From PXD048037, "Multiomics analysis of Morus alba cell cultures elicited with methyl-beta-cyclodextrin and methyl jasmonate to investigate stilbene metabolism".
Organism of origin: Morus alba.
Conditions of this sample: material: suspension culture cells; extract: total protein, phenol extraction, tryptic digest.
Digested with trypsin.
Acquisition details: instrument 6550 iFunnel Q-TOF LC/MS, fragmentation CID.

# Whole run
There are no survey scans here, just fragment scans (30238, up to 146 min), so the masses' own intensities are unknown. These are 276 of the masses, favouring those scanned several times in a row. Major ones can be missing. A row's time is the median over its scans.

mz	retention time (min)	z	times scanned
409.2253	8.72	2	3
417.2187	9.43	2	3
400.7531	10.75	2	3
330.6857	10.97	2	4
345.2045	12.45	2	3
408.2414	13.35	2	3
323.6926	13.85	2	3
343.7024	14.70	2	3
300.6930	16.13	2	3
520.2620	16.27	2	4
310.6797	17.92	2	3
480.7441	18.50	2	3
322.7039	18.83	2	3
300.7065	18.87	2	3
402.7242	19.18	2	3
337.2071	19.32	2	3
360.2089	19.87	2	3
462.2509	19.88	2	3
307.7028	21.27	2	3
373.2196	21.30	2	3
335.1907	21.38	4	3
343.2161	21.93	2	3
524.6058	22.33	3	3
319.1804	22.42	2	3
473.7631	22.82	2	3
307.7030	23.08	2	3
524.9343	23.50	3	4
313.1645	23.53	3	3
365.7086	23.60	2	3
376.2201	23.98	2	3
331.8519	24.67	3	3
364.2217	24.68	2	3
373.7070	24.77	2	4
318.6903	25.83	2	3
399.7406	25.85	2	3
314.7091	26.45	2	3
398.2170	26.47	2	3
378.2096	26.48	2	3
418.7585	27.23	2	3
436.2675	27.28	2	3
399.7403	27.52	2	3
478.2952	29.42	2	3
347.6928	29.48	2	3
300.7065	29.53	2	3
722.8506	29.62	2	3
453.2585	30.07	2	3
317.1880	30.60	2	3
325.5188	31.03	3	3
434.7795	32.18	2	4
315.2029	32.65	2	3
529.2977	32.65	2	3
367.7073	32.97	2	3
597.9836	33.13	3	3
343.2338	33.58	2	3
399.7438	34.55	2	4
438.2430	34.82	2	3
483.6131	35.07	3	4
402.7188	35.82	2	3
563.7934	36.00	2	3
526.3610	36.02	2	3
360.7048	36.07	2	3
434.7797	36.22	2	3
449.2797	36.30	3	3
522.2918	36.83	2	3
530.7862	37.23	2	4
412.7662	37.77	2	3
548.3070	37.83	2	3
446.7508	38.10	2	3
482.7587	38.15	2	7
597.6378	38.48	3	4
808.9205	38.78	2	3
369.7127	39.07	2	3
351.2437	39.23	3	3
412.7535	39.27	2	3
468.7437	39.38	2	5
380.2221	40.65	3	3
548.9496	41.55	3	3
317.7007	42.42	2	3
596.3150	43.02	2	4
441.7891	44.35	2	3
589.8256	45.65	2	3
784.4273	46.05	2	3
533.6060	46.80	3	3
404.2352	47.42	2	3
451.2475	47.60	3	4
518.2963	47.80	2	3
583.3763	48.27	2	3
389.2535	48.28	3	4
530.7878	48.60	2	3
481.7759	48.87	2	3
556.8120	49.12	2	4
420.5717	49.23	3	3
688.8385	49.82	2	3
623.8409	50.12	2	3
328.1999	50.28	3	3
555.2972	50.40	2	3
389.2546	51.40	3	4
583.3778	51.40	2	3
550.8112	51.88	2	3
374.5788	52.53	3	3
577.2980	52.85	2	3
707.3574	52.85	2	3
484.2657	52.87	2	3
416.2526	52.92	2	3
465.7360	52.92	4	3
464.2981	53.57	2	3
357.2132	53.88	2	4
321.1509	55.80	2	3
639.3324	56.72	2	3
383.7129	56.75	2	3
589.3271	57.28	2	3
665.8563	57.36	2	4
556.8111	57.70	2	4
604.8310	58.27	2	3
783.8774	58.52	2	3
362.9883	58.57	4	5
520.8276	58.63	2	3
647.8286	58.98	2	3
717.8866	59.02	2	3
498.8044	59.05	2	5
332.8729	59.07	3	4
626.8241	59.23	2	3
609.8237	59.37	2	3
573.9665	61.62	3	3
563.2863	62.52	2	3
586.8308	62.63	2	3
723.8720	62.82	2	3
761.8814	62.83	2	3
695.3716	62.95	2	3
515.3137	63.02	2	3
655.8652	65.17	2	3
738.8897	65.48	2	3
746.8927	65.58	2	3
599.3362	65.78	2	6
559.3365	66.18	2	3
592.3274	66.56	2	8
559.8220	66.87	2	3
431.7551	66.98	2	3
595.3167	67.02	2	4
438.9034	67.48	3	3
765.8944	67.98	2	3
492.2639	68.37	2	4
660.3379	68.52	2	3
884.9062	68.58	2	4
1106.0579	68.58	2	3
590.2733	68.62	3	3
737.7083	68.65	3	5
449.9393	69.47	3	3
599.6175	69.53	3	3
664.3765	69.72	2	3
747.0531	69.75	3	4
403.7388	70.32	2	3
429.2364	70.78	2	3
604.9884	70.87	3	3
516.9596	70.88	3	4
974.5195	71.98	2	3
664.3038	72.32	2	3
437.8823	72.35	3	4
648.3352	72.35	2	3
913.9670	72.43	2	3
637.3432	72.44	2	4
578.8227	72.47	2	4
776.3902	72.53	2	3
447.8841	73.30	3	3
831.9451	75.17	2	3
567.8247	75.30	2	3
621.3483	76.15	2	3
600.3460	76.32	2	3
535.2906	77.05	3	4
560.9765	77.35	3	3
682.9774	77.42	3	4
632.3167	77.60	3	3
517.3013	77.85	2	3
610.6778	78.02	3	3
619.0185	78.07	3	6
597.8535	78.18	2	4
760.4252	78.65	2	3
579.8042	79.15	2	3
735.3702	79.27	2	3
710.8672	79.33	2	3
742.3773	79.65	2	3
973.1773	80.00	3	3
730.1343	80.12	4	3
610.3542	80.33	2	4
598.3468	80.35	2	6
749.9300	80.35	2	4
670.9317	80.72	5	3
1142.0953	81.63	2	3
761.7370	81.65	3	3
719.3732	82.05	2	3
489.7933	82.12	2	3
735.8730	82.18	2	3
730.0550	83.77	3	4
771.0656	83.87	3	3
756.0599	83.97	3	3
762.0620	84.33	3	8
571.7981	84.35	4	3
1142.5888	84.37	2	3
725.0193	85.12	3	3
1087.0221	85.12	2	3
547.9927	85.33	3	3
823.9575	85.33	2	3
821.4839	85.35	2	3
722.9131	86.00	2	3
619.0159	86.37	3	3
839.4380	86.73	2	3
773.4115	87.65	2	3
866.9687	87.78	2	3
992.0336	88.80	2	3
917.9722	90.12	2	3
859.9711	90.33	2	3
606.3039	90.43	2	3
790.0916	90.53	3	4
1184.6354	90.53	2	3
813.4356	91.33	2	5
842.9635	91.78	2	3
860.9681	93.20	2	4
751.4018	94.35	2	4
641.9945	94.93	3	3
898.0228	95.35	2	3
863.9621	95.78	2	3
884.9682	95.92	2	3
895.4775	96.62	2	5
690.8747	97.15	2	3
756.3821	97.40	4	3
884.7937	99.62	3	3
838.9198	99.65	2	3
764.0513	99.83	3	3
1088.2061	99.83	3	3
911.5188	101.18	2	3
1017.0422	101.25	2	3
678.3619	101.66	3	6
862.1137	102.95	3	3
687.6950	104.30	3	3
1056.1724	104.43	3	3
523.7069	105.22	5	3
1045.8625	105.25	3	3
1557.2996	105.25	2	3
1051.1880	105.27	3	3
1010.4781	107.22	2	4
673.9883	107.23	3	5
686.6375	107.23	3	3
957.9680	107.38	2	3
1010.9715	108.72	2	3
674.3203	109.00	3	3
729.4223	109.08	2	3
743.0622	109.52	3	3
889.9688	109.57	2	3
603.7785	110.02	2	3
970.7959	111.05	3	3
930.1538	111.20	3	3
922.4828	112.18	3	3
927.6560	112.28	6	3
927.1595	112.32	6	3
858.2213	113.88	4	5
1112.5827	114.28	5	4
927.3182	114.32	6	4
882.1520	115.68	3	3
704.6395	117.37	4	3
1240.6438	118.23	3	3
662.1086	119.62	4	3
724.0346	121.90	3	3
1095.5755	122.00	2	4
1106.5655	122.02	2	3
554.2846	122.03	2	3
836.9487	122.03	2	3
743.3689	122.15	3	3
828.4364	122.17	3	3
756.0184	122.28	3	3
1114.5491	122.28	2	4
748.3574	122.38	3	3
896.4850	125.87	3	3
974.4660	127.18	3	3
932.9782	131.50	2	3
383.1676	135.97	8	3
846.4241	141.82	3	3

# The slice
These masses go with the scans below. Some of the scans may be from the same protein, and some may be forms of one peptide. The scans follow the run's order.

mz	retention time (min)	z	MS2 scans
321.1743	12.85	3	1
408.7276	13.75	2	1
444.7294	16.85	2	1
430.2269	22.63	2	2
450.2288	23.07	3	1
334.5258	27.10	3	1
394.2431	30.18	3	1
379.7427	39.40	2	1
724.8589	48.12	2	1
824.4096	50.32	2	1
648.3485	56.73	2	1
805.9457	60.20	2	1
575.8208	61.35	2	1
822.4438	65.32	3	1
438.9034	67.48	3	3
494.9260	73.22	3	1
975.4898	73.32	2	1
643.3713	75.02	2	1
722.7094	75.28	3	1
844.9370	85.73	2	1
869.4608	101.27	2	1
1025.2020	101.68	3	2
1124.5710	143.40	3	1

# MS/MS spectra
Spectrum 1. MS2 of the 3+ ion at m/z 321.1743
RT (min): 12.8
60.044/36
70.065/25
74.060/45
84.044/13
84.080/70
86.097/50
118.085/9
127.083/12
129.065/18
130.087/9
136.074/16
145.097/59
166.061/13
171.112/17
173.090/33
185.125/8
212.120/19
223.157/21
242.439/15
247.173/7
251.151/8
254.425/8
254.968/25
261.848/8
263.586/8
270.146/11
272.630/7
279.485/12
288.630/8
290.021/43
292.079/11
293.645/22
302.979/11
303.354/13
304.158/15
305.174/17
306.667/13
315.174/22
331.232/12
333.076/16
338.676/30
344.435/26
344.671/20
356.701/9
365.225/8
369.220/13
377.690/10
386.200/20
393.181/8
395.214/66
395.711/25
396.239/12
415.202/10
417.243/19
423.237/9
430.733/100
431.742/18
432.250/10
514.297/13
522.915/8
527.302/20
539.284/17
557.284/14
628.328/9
Ion assignments:
430.733  y(8)^2+
84.080  immonium K-NH3
395.214  y(7)^2+
145.097  a(2)
86.097  immonium L/I
74.060  y(1)^2+
60.044  immonium S
173.090  b(2)
338.676  y(6)^2+
315.174  p-H2O^3+
212.120  b(4)^2+
539.284  y(5)
136.074  immonium Y
270.146  y(5)^2+
130.087  y(1)-NH3
423.237  b(4)
Shortlist:
#1 TALHYAASK [strong]
Source protein: 26S proteasome non-ATPase regulatory subunit 10 (L484_004246, W9RCP0, Morus notabilis)

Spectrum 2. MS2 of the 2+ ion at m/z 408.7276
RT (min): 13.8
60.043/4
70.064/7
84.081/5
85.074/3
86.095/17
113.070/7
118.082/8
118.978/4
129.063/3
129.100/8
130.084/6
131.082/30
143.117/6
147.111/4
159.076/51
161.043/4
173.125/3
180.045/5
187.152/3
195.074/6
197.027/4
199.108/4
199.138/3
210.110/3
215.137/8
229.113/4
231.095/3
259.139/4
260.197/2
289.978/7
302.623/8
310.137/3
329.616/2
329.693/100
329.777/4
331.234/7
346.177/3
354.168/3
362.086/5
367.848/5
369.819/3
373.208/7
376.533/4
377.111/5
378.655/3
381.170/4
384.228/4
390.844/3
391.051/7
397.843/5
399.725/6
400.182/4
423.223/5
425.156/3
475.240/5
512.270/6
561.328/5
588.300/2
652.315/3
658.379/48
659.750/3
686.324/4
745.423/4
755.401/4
Ion assignments:
329.693  y(6)^2+
159.076  b(2)
658.379  y(6)
131.082  a(2)
86.095  immonium L/I
215.137  int TI
70.064  immonium P
331.234  y(3)
373.208  y(7)^2+
399.725  p-H2O^2+
512.270  int PETIA
130.084  y(1)-NH3
561.328  y(5)
84.081  immonium K-NH3
745.423  y(7)
147.111  y(1)
Shortlist:
#1 ASPETIAK [strong]
Source protein: Fructose-bisphosphate aldolase (L484_025843, W9R2N5, Morus notabilis)

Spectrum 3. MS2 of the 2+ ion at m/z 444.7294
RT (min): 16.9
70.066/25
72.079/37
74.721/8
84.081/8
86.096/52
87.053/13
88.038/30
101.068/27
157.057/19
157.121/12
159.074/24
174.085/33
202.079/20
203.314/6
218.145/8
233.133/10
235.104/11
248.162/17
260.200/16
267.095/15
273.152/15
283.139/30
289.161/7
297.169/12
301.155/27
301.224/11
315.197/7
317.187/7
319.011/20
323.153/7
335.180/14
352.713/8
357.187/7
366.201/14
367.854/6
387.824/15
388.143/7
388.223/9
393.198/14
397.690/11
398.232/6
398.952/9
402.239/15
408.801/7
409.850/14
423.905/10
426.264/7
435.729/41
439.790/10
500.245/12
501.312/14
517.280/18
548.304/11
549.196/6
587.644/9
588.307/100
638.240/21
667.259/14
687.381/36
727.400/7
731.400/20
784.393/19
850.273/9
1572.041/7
Ion assignments:
588.307  y(5)
86.096  immonium L/I
435.729  p-H2O^2+
72.079  immonium V
687.381  y(6)
174.085  a(2)
283.139  b(3)-H2O
88.038  immonium D
301.155  b(3)
202.079  b(2)
517.280  y(4)
402.239  y(3)
273.152  a(3)
500.245  y(4)-NH3
289.161  y(2)
Shortlist:
#1 NSVADLNR [very strong]
Source protein: Nucleolar protein 56 (L484_002679, W9S8K9, Morus notabilis)

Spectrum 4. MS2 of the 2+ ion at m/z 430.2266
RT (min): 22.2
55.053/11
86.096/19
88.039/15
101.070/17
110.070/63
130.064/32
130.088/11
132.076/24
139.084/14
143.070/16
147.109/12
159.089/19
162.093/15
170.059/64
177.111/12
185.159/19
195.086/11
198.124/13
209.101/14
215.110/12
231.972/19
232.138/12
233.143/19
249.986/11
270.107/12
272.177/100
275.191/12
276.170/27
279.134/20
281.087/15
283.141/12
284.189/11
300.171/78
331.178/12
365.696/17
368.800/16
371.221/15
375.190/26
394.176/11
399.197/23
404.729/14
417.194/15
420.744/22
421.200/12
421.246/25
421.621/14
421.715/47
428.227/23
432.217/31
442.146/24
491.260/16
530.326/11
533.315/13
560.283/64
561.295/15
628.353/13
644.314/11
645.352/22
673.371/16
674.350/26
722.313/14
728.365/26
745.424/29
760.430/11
Ion assignments:
272.177  a(2)
300.171  b(2)
560.283  y(5)
421.715  p-NH3^2+
432.217  y(4)
428.227  b(3)
86.096  immonium L/I
159.089  immonium W
101.070  immonium Q
673.371  y(6)
232.138  y(2)
215.110  y(2)-NH3
Shortlist:
#1 WIQEAGR [strong]
Source protein: phosphoribosylformylglycinamidine cyclo-ligase (L484_004901, W9R3S0, Morus notabilis)

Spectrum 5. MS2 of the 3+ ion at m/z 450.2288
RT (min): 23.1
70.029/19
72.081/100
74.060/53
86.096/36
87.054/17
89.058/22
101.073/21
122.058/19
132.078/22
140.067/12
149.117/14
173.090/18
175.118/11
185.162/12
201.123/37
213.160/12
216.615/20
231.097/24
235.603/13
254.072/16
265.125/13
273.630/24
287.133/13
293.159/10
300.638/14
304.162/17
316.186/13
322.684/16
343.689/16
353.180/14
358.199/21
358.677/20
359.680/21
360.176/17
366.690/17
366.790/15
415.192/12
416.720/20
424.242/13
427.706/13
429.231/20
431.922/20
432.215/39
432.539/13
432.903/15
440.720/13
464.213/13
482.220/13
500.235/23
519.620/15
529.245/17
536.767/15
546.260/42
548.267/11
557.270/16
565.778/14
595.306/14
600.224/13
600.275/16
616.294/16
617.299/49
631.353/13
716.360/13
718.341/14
Ion assignments:
72.081  immonium V
74.060  immonium T
617.299  y(5)
546.260  y(4)
432.215  y(3)
201.123  b(2)
86.096  immonium L/I
231.097  int TE
273.630  y(4)^2+
500.235  b(5)-H2O
359.680  y(6)^2+
216.615  y(3)^2+
173.090  int TA
529.245  y(4)-NH3
304.162  y(2)
87.054  immonium N
600.275  y(5)-NH3
616.294  y(11)-H2O^2+
565.778  y(10)-H2O^2+
718.341  y(6)
300.638  y(5)-NH3^2+
287.133  y(2)-NH3
265.125  y(4)-NH3^2+
415.192  y(3)-NH3
175.118  y(1)
Shortlist:
#1 VTETSLTANQER [very strong]
Source protein: Lysosomal alpha-mannosidase (L484_008686, W9R0K3, Morus notabilis)

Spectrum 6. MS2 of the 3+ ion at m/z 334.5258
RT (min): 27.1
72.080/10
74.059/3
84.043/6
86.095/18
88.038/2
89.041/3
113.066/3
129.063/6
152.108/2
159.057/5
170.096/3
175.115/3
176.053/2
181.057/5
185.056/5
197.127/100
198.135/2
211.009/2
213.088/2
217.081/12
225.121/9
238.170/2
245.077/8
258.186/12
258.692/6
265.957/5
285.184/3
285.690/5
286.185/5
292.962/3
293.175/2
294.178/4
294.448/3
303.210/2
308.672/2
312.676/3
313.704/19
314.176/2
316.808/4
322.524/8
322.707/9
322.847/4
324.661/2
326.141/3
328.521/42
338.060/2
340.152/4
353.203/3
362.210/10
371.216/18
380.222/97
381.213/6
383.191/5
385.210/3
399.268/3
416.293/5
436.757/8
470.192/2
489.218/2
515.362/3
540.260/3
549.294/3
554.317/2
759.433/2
Ion assignments:
380.222  y(6)^2+
328.521  p-H2O^3+
313.704  y(5)-H2O^2+
86.095  immonium L/I
371.216  y(6)-H2O^2+
258.186  y(4)^2+
72.080  immonium V
225.121  b(2)-H2O
322.707  y(5)^2+
436.757  y(7)^2+
84.043  immonium E-H2O
286.185  y(2)-NH3
416.293  y(3)
340.152  b(3)-H2O
399.268  y(3)-NH3
515.362  y(4)
175.115  y(1)
88.038  immonium D
303.210  y(2)
152.108  y(2)^2+
759.433  y(6)
Shortlist:
#1 EIDEVIKR [very strong]
Source protein: aldehyde dehydrogenase (NAD(+)) (L484_014994, W9RMT5, Morus notabilis)

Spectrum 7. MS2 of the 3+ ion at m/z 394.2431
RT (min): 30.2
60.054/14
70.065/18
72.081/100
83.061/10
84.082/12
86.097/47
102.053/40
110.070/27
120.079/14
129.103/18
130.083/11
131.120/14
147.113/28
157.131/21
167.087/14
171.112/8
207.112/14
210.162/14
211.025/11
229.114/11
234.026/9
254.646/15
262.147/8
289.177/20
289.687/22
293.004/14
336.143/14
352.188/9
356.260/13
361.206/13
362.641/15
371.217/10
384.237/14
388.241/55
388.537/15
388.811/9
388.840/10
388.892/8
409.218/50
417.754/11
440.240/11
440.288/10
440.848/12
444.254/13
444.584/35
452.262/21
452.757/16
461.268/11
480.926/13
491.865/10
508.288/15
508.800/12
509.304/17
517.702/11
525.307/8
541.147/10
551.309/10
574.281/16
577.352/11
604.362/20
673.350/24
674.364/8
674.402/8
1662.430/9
Ion assignments:
72.081  immonium V
388.241  p-H2O^3+
409.218  int LAHS
86.097  immonium L/I
147.113  y(1)
110.070  immonium H
452.262  b(9)-H2O^2+
289.177  b(5)^2+
604.362  y(6)
129.103  y(1)-H2O
509.304  b(10)-NH3^2+
452.757  b(9)-NH3^2+
120.079  b(2)-NH3^2+
361.206  b(7)^2+
508.800  b(10)-H2O^2+
84.082  immonium K-NH3
417.754  b(8)^2+
577.352  b(5)
461.268  b(9)^2+
371.217  y(7)^2+
Shortlist:
#1 RVLAHSGLSLK [very strong]
Source protein: phosphoribosylformylglycinamidine cyclo-ligase (L484_004901, W9R3S0, Morus notabilis)

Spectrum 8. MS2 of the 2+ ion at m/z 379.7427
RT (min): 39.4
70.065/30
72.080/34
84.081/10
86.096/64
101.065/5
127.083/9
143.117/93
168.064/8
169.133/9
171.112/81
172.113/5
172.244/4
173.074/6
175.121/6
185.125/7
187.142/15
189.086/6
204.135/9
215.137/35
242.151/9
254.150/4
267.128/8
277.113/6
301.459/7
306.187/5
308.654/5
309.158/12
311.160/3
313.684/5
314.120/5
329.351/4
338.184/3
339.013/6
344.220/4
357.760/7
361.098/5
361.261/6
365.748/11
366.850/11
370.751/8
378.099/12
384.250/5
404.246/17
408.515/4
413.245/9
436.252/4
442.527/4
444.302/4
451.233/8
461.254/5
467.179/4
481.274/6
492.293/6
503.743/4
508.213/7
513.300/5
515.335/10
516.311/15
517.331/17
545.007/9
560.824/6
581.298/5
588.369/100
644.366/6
Ion assignments:
588.369  y(6)
143.117  a(2)
171.112  b(2)
86.096  immonium L/I
72.080  immonium V
517.331  y(5)
404.246  y(4)
84.081  immonium K-NH3
242.151  b(3)
204.135  y(2)
185.125  int AL
172.113  b(2) M+1
344.220  y(7)^2+
Shortlist:
#1 AVALSLGK [strong]
Source protein: 3-oxoacyl-[acyl-carrier-protein] reductase (L484_006732, W9RTD1, Morus notabilis)

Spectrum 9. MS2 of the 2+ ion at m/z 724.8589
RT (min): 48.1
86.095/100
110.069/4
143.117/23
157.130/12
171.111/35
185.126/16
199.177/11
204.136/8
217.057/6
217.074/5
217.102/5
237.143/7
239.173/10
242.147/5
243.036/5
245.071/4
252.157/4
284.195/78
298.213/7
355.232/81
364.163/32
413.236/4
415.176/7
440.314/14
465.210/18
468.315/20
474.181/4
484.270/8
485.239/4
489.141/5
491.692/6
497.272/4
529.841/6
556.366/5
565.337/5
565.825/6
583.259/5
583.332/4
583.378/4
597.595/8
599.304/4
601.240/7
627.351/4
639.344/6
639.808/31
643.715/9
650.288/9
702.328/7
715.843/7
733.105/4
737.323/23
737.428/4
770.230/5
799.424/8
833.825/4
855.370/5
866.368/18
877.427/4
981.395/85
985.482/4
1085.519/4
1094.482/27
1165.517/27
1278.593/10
Ion assignments:
86.095  immonium L/I
981.395  y(9)
355.232  b(4)
284.195  b(3)
171.111  b(2)
364.163  y(3)
639.808  y(12)^2+
1094.482  y(10)
1165.517  y(11)
143.117  a(2)
737.323  y(7)
468.315  b(5)
465.210  y(4)
866.368  y(8)
1278.593  y(12)
650.288  y(6)
204.136  y(2)
799.424  b(8)
298.213  int ILA
715.843  p-H2O^2+
583.259  y(11)^2+
565.337  b(6)-H2O
413.236  int LAID
Shortlist:
#1 GILAIDESNATC(cam)GK [very strong]
Source protein: Fructose-bisphosphate aldolase (L484_025843, W9R2N5, Morus notabilis)

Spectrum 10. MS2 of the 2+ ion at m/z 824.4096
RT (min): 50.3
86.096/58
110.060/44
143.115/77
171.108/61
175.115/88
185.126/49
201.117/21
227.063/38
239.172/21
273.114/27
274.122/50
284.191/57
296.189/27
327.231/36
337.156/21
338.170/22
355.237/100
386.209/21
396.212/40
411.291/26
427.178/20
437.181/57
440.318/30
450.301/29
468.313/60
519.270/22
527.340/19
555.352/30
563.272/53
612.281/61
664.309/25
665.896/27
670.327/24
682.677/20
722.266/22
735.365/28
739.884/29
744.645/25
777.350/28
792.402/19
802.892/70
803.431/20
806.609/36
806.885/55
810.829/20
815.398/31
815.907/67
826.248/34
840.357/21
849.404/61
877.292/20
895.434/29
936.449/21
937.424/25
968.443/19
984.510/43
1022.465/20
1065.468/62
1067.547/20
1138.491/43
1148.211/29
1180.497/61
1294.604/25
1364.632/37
Relative to scan 9, the neutral mass is about 199.10 Da heavier. Recurring here: that scan's b(3), b(4) and b(5). Shifted by that mass: scan 9's y(3) to 563.272 (y(4) here), y(4) to 664.309 (y(5) here), y(6) to 849.404 (y(7) here), y(8) to 1065.468 (y(9) here), y(9) to 1180.497 (y(10) here).
Ion assignments:
355.237  b(4)
815.907  p-NH3^2+
1065.468  y(9)
849.404  y(7)
1180.497  y(10)
468.313  b(5)
86.096  immonium L/I
284.191  b(3)
563.272  y(4)
984.510  b(10)
1364.632  y(12)
815.398  p-H2O^2+
450.301  b(5)-H2O
735.365  y(6)
664.309  y(5)
386.209  y(3)-NH3
936.449  y(8)
1067.547  b(11)-H2O
Shortlist:
#1 GILAIDESNATC(cam)GK(carb)R [strong]
Source protein: Fructose-bisphosphate aldolase (L484_025843, W9R2N5, Morus notabilis)

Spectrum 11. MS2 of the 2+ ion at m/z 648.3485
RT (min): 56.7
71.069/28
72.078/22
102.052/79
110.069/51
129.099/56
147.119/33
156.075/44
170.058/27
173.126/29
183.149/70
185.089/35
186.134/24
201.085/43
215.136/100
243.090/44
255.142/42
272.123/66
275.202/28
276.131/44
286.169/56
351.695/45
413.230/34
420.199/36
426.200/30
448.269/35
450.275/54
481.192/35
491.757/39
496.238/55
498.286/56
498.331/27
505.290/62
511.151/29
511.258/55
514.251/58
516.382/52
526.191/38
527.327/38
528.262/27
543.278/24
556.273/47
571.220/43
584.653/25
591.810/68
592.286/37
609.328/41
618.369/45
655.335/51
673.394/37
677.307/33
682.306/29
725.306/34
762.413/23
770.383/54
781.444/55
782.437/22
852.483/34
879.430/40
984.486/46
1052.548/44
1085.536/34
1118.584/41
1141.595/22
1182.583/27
Ion assignments:
102.052  immonium E
183.149  a(2)
591.810  y(11)^2+
110.069  immonium H
655.335  y(6)
556.273  y(5)
984.486  y(9)
156.075  y(1)
255.142  y(2)
413.230  b(4)
1085.536  y(10)
528.262  int PTTID
1182.583  y(11)
543.278  y(10)^2+
72.078  immonium V
Shortlist:
#1 IPTTIDVATEVH [very strong]
Source protein: Elongation factor Tu (L484_015633, W9R8N7, Morus notabilis)

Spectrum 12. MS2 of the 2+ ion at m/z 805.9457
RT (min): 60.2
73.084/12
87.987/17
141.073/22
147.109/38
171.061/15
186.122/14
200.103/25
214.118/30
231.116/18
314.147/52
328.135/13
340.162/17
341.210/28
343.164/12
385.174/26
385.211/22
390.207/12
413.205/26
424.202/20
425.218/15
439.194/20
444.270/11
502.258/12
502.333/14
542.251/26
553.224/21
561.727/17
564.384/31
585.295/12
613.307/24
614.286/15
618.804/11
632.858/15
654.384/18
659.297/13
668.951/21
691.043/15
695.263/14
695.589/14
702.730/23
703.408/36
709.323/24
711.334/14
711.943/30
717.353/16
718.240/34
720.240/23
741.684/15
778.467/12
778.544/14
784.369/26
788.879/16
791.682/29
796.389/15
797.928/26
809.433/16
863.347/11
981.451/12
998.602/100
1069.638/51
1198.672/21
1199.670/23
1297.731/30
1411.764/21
Ion assignments:
998.602  y(10)
314.147  b(3)
1069.638  y(11)
703.408  y(7)
1297.731  y(13)
542.251  b(5)
200.103  b(2)
1199.670  y(12) M+1
1198.672  y(12)
1411.764  y(14)
390.207  y(4)
Shortlist:
#1 AQNVEAPVVIVTGASR [strong]
Source protein: 3-oxoacyl-[acyl-carrier-protein] reductase (L484_006732, W9RTD1, Morus notabilis)

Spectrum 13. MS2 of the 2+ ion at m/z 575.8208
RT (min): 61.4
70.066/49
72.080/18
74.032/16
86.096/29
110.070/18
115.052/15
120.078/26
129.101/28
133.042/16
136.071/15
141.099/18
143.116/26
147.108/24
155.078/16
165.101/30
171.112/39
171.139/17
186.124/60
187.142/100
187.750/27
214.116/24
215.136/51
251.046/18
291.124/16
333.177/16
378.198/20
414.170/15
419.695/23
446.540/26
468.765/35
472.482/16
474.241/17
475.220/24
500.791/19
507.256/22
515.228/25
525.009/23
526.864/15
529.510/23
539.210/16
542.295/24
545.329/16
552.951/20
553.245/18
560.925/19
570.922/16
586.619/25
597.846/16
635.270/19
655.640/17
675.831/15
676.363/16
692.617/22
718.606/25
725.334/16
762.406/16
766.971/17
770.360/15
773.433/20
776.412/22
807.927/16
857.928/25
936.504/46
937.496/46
Ion assignments:
187.142  a(2)
215.136  b(2)
936.504  y(8)
86.096  immonium L/I
129.101  y(1)-H2O
776.412  b(7)
378.198  b(3)
773.433  y(7)
72.080  immonium V
545.329  y(5)
Shortlist:
#1 TLYEVLGVEK [strong]
Source protein: Chaperone protein dnaJ 6 (L484_015974, W9RZ51, Morus notabilis)

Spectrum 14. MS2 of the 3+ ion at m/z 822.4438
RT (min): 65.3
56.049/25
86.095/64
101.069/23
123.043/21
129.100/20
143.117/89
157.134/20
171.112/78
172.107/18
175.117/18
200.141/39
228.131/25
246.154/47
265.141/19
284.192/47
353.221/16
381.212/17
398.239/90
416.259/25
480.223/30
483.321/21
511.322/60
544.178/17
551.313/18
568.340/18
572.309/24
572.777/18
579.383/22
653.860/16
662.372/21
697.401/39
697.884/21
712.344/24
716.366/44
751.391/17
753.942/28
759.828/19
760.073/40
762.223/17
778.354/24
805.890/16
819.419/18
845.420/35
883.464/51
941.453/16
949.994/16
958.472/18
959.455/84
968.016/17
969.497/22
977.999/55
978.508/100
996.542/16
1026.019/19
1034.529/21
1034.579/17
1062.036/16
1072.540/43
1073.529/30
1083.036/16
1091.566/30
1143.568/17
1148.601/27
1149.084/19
Ion assignments: nothing assigned
Shortlist: none found

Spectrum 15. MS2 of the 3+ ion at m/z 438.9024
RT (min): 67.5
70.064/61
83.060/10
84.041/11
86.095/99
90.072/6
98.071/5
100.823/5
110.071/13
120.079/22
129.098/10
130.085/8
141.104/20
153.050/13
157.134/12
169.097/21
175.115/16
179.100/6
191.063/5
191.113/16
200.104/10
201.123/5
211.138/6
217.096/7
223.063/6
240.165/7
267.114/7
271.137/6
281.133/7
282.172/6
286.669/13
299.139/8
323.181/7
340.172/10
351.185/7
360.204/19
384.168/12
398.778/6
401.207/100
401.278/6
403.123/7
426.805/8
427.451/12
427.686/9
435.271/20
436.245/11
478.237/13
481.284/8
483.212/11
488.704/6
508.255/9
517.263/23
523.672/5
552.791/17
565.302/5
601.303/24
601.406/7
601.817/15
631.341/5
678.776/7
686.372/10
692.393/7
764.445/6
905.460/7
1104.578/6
Ion assignments:
401.207  y(10)^3+
86.095  immonium L/I
70.064  immonium P
601.303  y(10)^2+
517.263  y(8)^2+
120.079  immonium F
435.271  y(3)
360.204  y(5)^2+
552.791  y(9)^2+
110.071  immonium H
286.669  y(4)^2+
508.255  y(8)-H2O^2+
481.284  b(5)
905.460  y(7)
1104.578  y(9)
Shortlist:
#1 LPAQADFHLFR [very strong]
Source protein: Eukaryotic translation initiation factor isoform 4E (L484_003725, W9SS81, Morus notabilis)

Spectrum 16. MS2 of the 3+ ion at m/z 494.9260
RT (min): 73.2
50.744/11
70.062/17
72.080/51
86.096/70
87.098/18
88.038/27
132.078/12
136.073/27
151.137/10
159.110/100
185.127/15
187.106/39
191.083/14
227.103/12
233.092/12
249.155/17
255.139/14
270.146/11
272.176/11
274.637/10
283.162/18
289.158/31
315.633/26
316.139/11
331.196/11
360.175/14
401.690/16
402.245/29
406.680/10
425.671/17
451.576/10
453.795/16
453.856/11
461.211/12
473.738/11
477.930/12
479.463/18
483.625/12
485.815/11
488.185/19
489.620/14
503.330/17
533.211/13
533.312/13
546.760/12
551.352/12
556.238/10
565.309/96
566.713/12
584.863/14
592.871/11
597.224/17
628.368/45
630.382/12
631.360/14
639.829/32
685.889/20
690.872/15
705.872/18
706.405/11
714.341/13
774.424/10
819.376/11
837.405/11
Ion assignments:
159.110  a(2)
565.309  y(4)
86.096  immonium L/I
72.080  immonium V
187.106  b(2)
639.829  y(11)-H2O^2+
289.158  y(2)
402.245  y(3)
136.073  immonium Y
283.162  y(4)^2+
819.376  b(8)
Shortlist:
#1 SVLASMETVYLNR [strong]
Source protein: 2-oxoadipate dioxygenase/decarboxylase (L484_021088, W9R1L8, Morus notabilis)

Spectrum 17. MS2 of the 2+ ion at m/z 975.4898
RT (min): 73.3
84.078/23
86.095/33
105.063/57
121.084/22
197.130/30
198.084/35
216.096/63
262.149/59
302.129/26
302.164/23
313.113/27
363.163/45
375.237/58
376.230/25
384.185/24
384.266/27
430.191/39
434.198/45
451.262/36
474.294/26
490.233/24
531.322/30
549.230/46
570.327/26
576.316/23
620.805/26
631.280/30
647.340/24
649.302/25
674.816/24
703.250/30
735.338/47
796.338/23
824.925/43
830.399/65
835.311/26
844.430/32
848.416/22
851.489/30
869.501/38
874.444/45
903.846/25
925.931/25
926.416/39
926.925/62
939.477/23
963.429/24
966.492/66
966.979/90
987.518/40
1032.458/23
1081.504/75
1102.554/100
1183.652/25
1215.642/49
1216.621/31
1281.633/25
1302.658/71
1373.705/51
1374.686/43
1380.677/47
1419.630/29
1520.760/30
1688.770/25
Ion assignments:
1102.554  y(10)
966.979  p-NH3^2+
1302.658  y(12)
966.492  p-H2O^2+
830.399  b(8)-H2O
216.096  int SQ
262.149  y(2)
375.237  y(3)
1373.705  y(13)
1215.642  y(11)
735.338  b(7)
434.198  int SQFA
874.444  y(8)
363.163  int SQF
824.925  y(15)^2+
987.518  y(9)
430.191  b(4)
198.084  int SQ-H2O
86.095  immonium L/I
531.322  y(5)
1520.760  y(14)
631.280  b(6)-NH3
1419.630  b(13)
302.129  b(3)
925.931  y(17)^2+
963.429  b(9)
848.416  b(8)
Shortlist:
#1 VDSQFASLDLNNDGVLSR [very strong]
Source protein: EF-hand domain-containing protein (L484_002674, W9RFZ5, Morus notabilis)

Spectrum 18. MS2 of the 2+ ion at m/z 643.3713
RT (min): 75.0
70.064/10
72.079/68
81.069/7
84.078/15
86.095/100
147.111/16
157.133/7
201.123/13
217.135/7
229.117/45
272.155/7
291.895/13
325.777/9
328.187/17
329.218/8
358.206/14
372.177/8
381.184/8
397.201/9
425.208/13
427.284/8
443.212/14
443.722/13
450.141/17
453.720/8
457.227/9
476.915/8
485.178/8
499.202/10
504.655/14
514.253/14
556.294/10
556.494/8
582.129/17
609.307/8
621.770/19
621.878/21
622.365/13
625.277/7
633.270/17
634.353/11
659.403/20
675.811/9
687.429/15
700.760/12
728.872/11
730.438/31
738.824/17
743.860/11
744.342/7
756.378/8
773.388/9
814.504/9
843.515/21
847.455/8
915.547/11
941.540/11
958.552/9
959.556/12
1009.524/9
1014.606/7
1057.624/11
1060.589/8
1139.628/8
Ion assignments:
86.095  immonium L/I
72.079  immonium V
229.117  b(2)
730.438  y(6)
843.515  y(7)
659.403  y(5)
328.187  b(3)
147.111  y(1)
443.212  b(4)
201.123  a(2)
425.208  b(4)-H2O
634.353  p-H2O^2+
941.540  y(8)-NH3
1057.624  y(9)
556.294  b(5)
958.552  y(8)
1009.524  b(9)-NH3
756.378  b(7)
1139.628  b(10)
Shortlist:
#1 LDVDLAEK(carb)VIK [moderate]
Source protein: phosphoribosylformylglycinamidine cyclo-ligase (L484_004901, W9R3S0, Morus notabilis), if the peptide is right

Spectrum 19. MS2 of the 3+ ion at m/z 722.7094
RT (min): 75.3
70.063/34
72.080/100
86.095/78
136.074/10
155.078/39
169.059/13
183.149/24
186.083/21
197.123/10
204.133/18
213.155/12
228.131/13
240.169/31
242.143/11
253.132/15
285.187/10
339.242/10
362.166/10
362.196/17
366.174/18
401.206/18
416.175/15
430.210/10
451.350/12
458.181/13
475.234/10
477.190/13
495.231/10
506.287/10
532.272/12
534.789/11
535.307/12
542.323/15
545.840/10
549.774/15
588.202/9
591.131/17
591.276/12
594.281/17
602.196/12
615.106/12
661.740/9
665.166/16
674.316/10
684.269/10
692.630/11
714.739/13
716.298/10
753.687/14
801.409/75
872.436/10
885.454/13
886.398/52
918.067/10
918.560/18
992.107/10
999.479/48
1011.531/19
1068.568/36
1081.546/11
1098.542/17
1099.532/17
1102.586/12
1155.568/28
Ion assignments:
72.080  immonium V
86.095  immonium L/I
801.409  y(8)
886.398  b(7)
999.479  b(8)
1068.568  y(11)
70.063  immonium P
1155.568  b(10)
1011.531  y(10)
204.133  y(2)
401.206  y(8)^2+
366.174  b(3)
1098.542  b(9)
362.196  y(4)
594.281  b(5)
549.774  b(9)^2+
591.276  y(6)
534.789  y(11)^2+
362.166  b(6)^2+
506.287  y(10)^2+
136.074  immonium Y
Shortlist:
#1 EHVEVEYIVGPIPINDGTGK [very strong]
Source protein: Lysosomal alpha-mannosidase (L484_008686, W9R0K3, Morus notabilis)

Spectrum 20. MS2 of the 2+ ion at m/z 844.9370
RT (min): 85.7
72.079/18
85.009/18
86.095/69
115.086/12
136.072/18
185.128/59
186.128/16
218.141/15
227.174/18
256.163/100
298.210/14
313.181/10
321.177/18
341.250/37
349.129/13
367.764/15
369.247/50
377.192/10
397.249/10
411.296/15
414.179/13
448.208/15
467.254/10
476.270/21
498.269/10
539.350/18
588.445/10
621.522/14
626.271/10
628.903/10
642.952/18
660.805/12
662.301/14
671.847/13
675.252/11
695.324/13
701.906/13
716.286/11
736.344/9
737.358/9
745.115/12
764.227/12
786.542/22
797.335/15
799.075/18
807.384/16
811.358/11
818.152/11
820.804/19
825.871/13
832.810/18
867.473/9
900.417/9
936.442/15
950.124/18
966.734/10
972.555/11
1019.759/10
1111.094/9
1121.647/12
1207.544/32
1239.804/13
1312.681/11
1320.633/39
Ion assignments:
256.163  b(3)
86.095  immonium L/I
185.128  b(2)
369.247  b(4)
1320.633  y(12)
341.250  a(4)
1207.544  y(11)
476.270  y(4)
72.079  immonium V
539.350  b(6)
807.384  y(7)
936.442  y(8)
298.210  int AIL
660.805  y(12)^2+
1312.681  b(13)
736.344  y(6)
Shortlist:
#1 IAAILGDVEAEMVTEK [strong]
Source protein: SH3 domain-containing protein (L484_015634, W9QY31, Morus notabilis)

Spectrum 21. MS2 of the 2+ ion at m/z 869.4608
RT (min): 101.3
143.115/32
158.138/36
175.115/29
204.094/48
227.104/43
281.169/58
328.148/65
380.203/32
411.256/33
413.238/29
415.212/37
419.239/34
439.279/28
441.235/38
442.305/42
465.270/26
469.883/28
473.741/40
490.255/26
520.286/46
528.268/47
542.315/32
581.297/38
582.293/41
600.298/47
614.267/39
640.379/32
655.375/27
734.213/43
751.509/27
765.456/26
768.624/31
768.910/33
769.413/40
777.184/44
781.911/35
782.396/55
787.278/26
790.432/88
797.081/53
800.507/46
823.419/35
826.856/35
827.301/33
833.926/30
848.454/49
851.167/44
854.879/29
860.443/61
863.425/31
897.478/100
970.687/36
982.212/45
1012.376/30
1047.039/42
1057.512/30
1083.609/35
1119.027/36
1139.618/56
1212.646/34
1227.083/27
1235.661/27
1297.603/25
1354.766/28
Ion assignments:
897.478  y(7)
790.432  y(13)^2+
328.148  int PET
860.443  p-H2O^2+
1139.618  y(9)
782.396  b(14)^2+
520.286  y(4)
581.297  b(6)-H2O
415.212  int ETIA
781.911  y(13)-NH3^2+
823.419  b(8)-H2O
419.239  y(3)
833.926  y(14)^2+
175.115  y(1)
1235.661  y(10)-NH3
Shortlist:
#1 ASPETIAK(carb)YTLTMLR [weak]
Source protein: Fructose-bisphosphate aldolase (L484_025843, W9R2N5, Morus notabilis), if the peptide is right

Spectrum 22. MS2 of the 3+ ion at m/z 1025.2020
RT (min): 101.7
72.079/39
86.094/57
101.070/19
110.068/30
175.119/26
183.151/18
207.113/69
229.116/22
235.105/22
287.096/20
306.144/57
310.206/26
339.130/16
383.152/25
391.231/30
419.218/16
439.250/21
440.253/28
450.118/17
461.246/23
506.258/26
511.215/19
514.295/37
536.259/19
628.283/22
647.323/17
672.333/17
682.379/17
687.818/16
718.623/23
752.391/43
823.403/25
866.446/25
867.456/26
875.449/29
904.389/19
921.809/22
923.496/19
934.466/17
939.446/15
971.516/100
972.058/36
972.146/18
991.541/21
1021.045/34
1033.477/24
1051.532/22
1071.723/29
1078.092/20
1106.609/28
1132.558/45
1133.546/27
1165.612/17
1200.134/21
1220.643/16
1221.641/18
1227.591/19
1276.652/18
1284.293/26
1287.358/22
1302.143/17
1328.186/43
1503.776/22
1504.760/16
Ion assignments:
971.516  y(17)^2+
207.113  a(2)
86.094  immonium L/I
306.144  b(3)
1132.558  b(11)
752.391  y(13)^2+
1328.186  y(24)^2+
72.079  immonium V
514.295  y(4)
1021.045  y(18)^2+
175.119  y(1)
506.258  b(5)
823.403  y(7)
866.446  y(15)^2+
1033.477  b(10)
229.116  int VE
1503.776  y(13)
235.105  b(2)
439.250  int PIVE
287.096  int DNG
101.070  immonium Q
1220.643  y(22)^2+
Shortlist:
#1 YAAISQDNGLVPIVEPEILLDGDHPIER [strong]
Source protein: Fructose-bisphosphate aldolase (L484_025843, W9R2N5, Morus notabilis)

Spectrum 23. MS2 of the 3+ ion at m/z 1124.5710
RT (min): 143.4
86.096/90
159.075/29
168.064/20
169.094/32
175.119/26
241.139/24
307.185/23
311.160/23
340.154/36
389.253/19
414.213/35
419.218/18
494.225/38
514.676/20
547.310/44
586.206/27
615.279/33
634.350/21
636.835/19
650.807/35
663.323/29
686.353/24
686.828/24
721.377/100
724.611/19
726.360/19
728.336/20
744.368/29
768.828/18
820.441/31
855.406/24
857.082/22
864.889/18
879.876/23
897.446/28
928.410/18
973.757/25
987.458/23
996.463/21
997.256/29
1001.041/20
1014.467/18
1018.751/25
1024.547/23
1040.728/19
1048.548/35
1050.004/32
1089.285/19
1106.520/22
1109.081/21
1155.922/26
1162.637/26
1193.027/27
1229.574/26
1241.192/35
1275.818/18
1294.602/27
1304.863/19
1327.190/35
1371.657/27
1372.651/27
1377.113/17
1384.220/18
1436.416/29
Ion assignments:
721.377  y(7)
86.096  immonium L/I
547.310  y(5)
494.225  b(10)^2+
1048.548  y(10)
650.807  b(13)^2+
820.441  y(8)
744.368  b(7)
1372.651  b(14) M+1
1371.657  b(14)
1229.574  b(12)
175.119  y(1)
855.406  b(18)-H2O^2+
987.458  b(10)
634.350  y(6)
1001.041  y(20)^2+
389.253  y(3)
726.360  b(7)-H2O
Shortlist:
#1 HVTFSTADGALEAAPAMGIADAILDLVSSGTTLR [strong]
Source protein: ATP phosphoribosyltransferase (L484_018444, W9QK95, Morus notabilis)

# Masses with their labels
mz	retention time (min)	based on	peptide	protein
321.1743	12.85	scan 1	TALHYAASK	26S proteasome non-ATPase regulatory subunit 10 (W9RCP0)
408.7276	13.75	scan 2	ASPETIAK	Fructose-bisphosphate aldolase (W9R2N5)
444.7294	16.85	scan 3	NSVADLNR	Nucleolar protein 56 (W9S8K9)
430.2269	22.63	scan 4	WIQEAGR	phosphoribosylformylglycinamidine cyclo-ligase (W9R3S0)
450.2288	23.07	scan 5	VTETSLTANQER	Lysosomal alpha-mannosidase (W9R0K3)
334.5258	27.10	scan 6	EIDEVIKR	aldehyde dehydrogenase (NAD(+)) (W9RMT5)
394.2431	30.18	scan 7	RVLAHSGLSLK	phosphoribosylformylglycinamidine cyclo-ligase (W9R3S0)
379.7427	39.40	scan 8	AVALSLGK	3-oxoacyl-[acyl-carrier-protein] reductase (W9RTD1)
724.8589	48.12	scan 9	GILAIDESNATC(cam)GK	Fructose-bisphosphate aldolase (W9R2N5)
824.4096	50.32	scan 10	GILAIDESNATC(cam)GK(carb)R	Fructose-bisphosphate aldolase (W9R2N5)
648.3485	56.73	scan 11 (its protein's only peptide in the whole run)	IPTTIDVATEVH	Elongation factor Tu (W9R8N7) (rests on one peptide)
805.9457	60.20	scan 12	AQNVEAPVVIVTGASR	3-oxoacyl-[acyl-carrier-protein] reductase (W9RTD1)
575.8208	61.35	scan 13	TLYEVLGVEK	Chaperone protein dnaJ 6 (W9RZ51)
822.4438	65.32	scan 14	not assigned	-
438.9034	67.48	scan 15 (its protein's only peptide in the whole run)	LPAQADFHLFR	Eukaryotic translation initiation factor isoform 4E (W9SS81) (rests on one peptide)
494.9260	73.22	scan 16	SVLASMETVYLNR	2-oxoadipate dioxygenase/decarboxylase (W9R1L8)
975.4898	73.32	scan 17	VDSQFASLDLNNDGVLSR	EF-hand domain-containing protein (W9RFZ5)
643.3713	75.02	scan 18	LDVDLAEK(carb)VIK (uncertain)	phosphoribosylformylglycinamidine cyclo-ligase (W9R3S0), if the peptide is right
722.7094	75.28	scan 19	EHVEVEYIVGPIPINDGTGK	Lysosomal alpha-mannosidase (W9R0K3)
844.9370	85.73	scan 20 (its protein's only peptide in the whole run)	IAAILGDVEAEMVTEK	SH3 domain-containing protein (W9QY31) (rests on one peptide)
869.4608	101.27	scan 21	ASPETIAK(carb)YTLTMLR (only a guess)	Fructose-bisphosphate aldolase (W9R2N5), if the peptide is right
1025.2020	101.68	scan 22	YAAISQDNGLVPIVEPEILLDGDHPIER	Fructose-bisphosphate aldolase (W9R2N5)
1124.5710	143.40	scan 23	HVTFSTADGALEAAPAMGIADAILDLVSSGTTLR	ATP phosphoribosyltransferase (W9QK95)

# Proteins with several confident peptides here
- Scans 2, 9, 10 and 22: 4 peptides of Fructose-bisphosphate aldolase (L484_025843, W9R2N5, Morus notabilis). These scans cover residues 60-74, 203-230 and 273-280 of its 390 residues. Scan 21 may belong here too.
- Scans 4 and 7: 2 peptides of phosphoribosylformylglycinamidine cyclo-ligase (L484_004901, W9R3S0, Morus notabilis). These scans cover residues 236-246 and 320-326 of its 426 residues. Scan 18 may belong here too.
- Scans 5 and 19: 2 peptides of Lysosomal alpha-mannosidase (L484_008686, W9R0K3, Morus notabilis). These scans cover residues 585-604 and 832-843 of its 901 residues.
- Scans 8 and 12: 2 peptides of 3-oxoacyl-[acyl-carrier-protein] reductase (L484_006732, W9RTD1, Morus notabilis). These scans cover residues 80-95 and 100-107 of its 360 residues.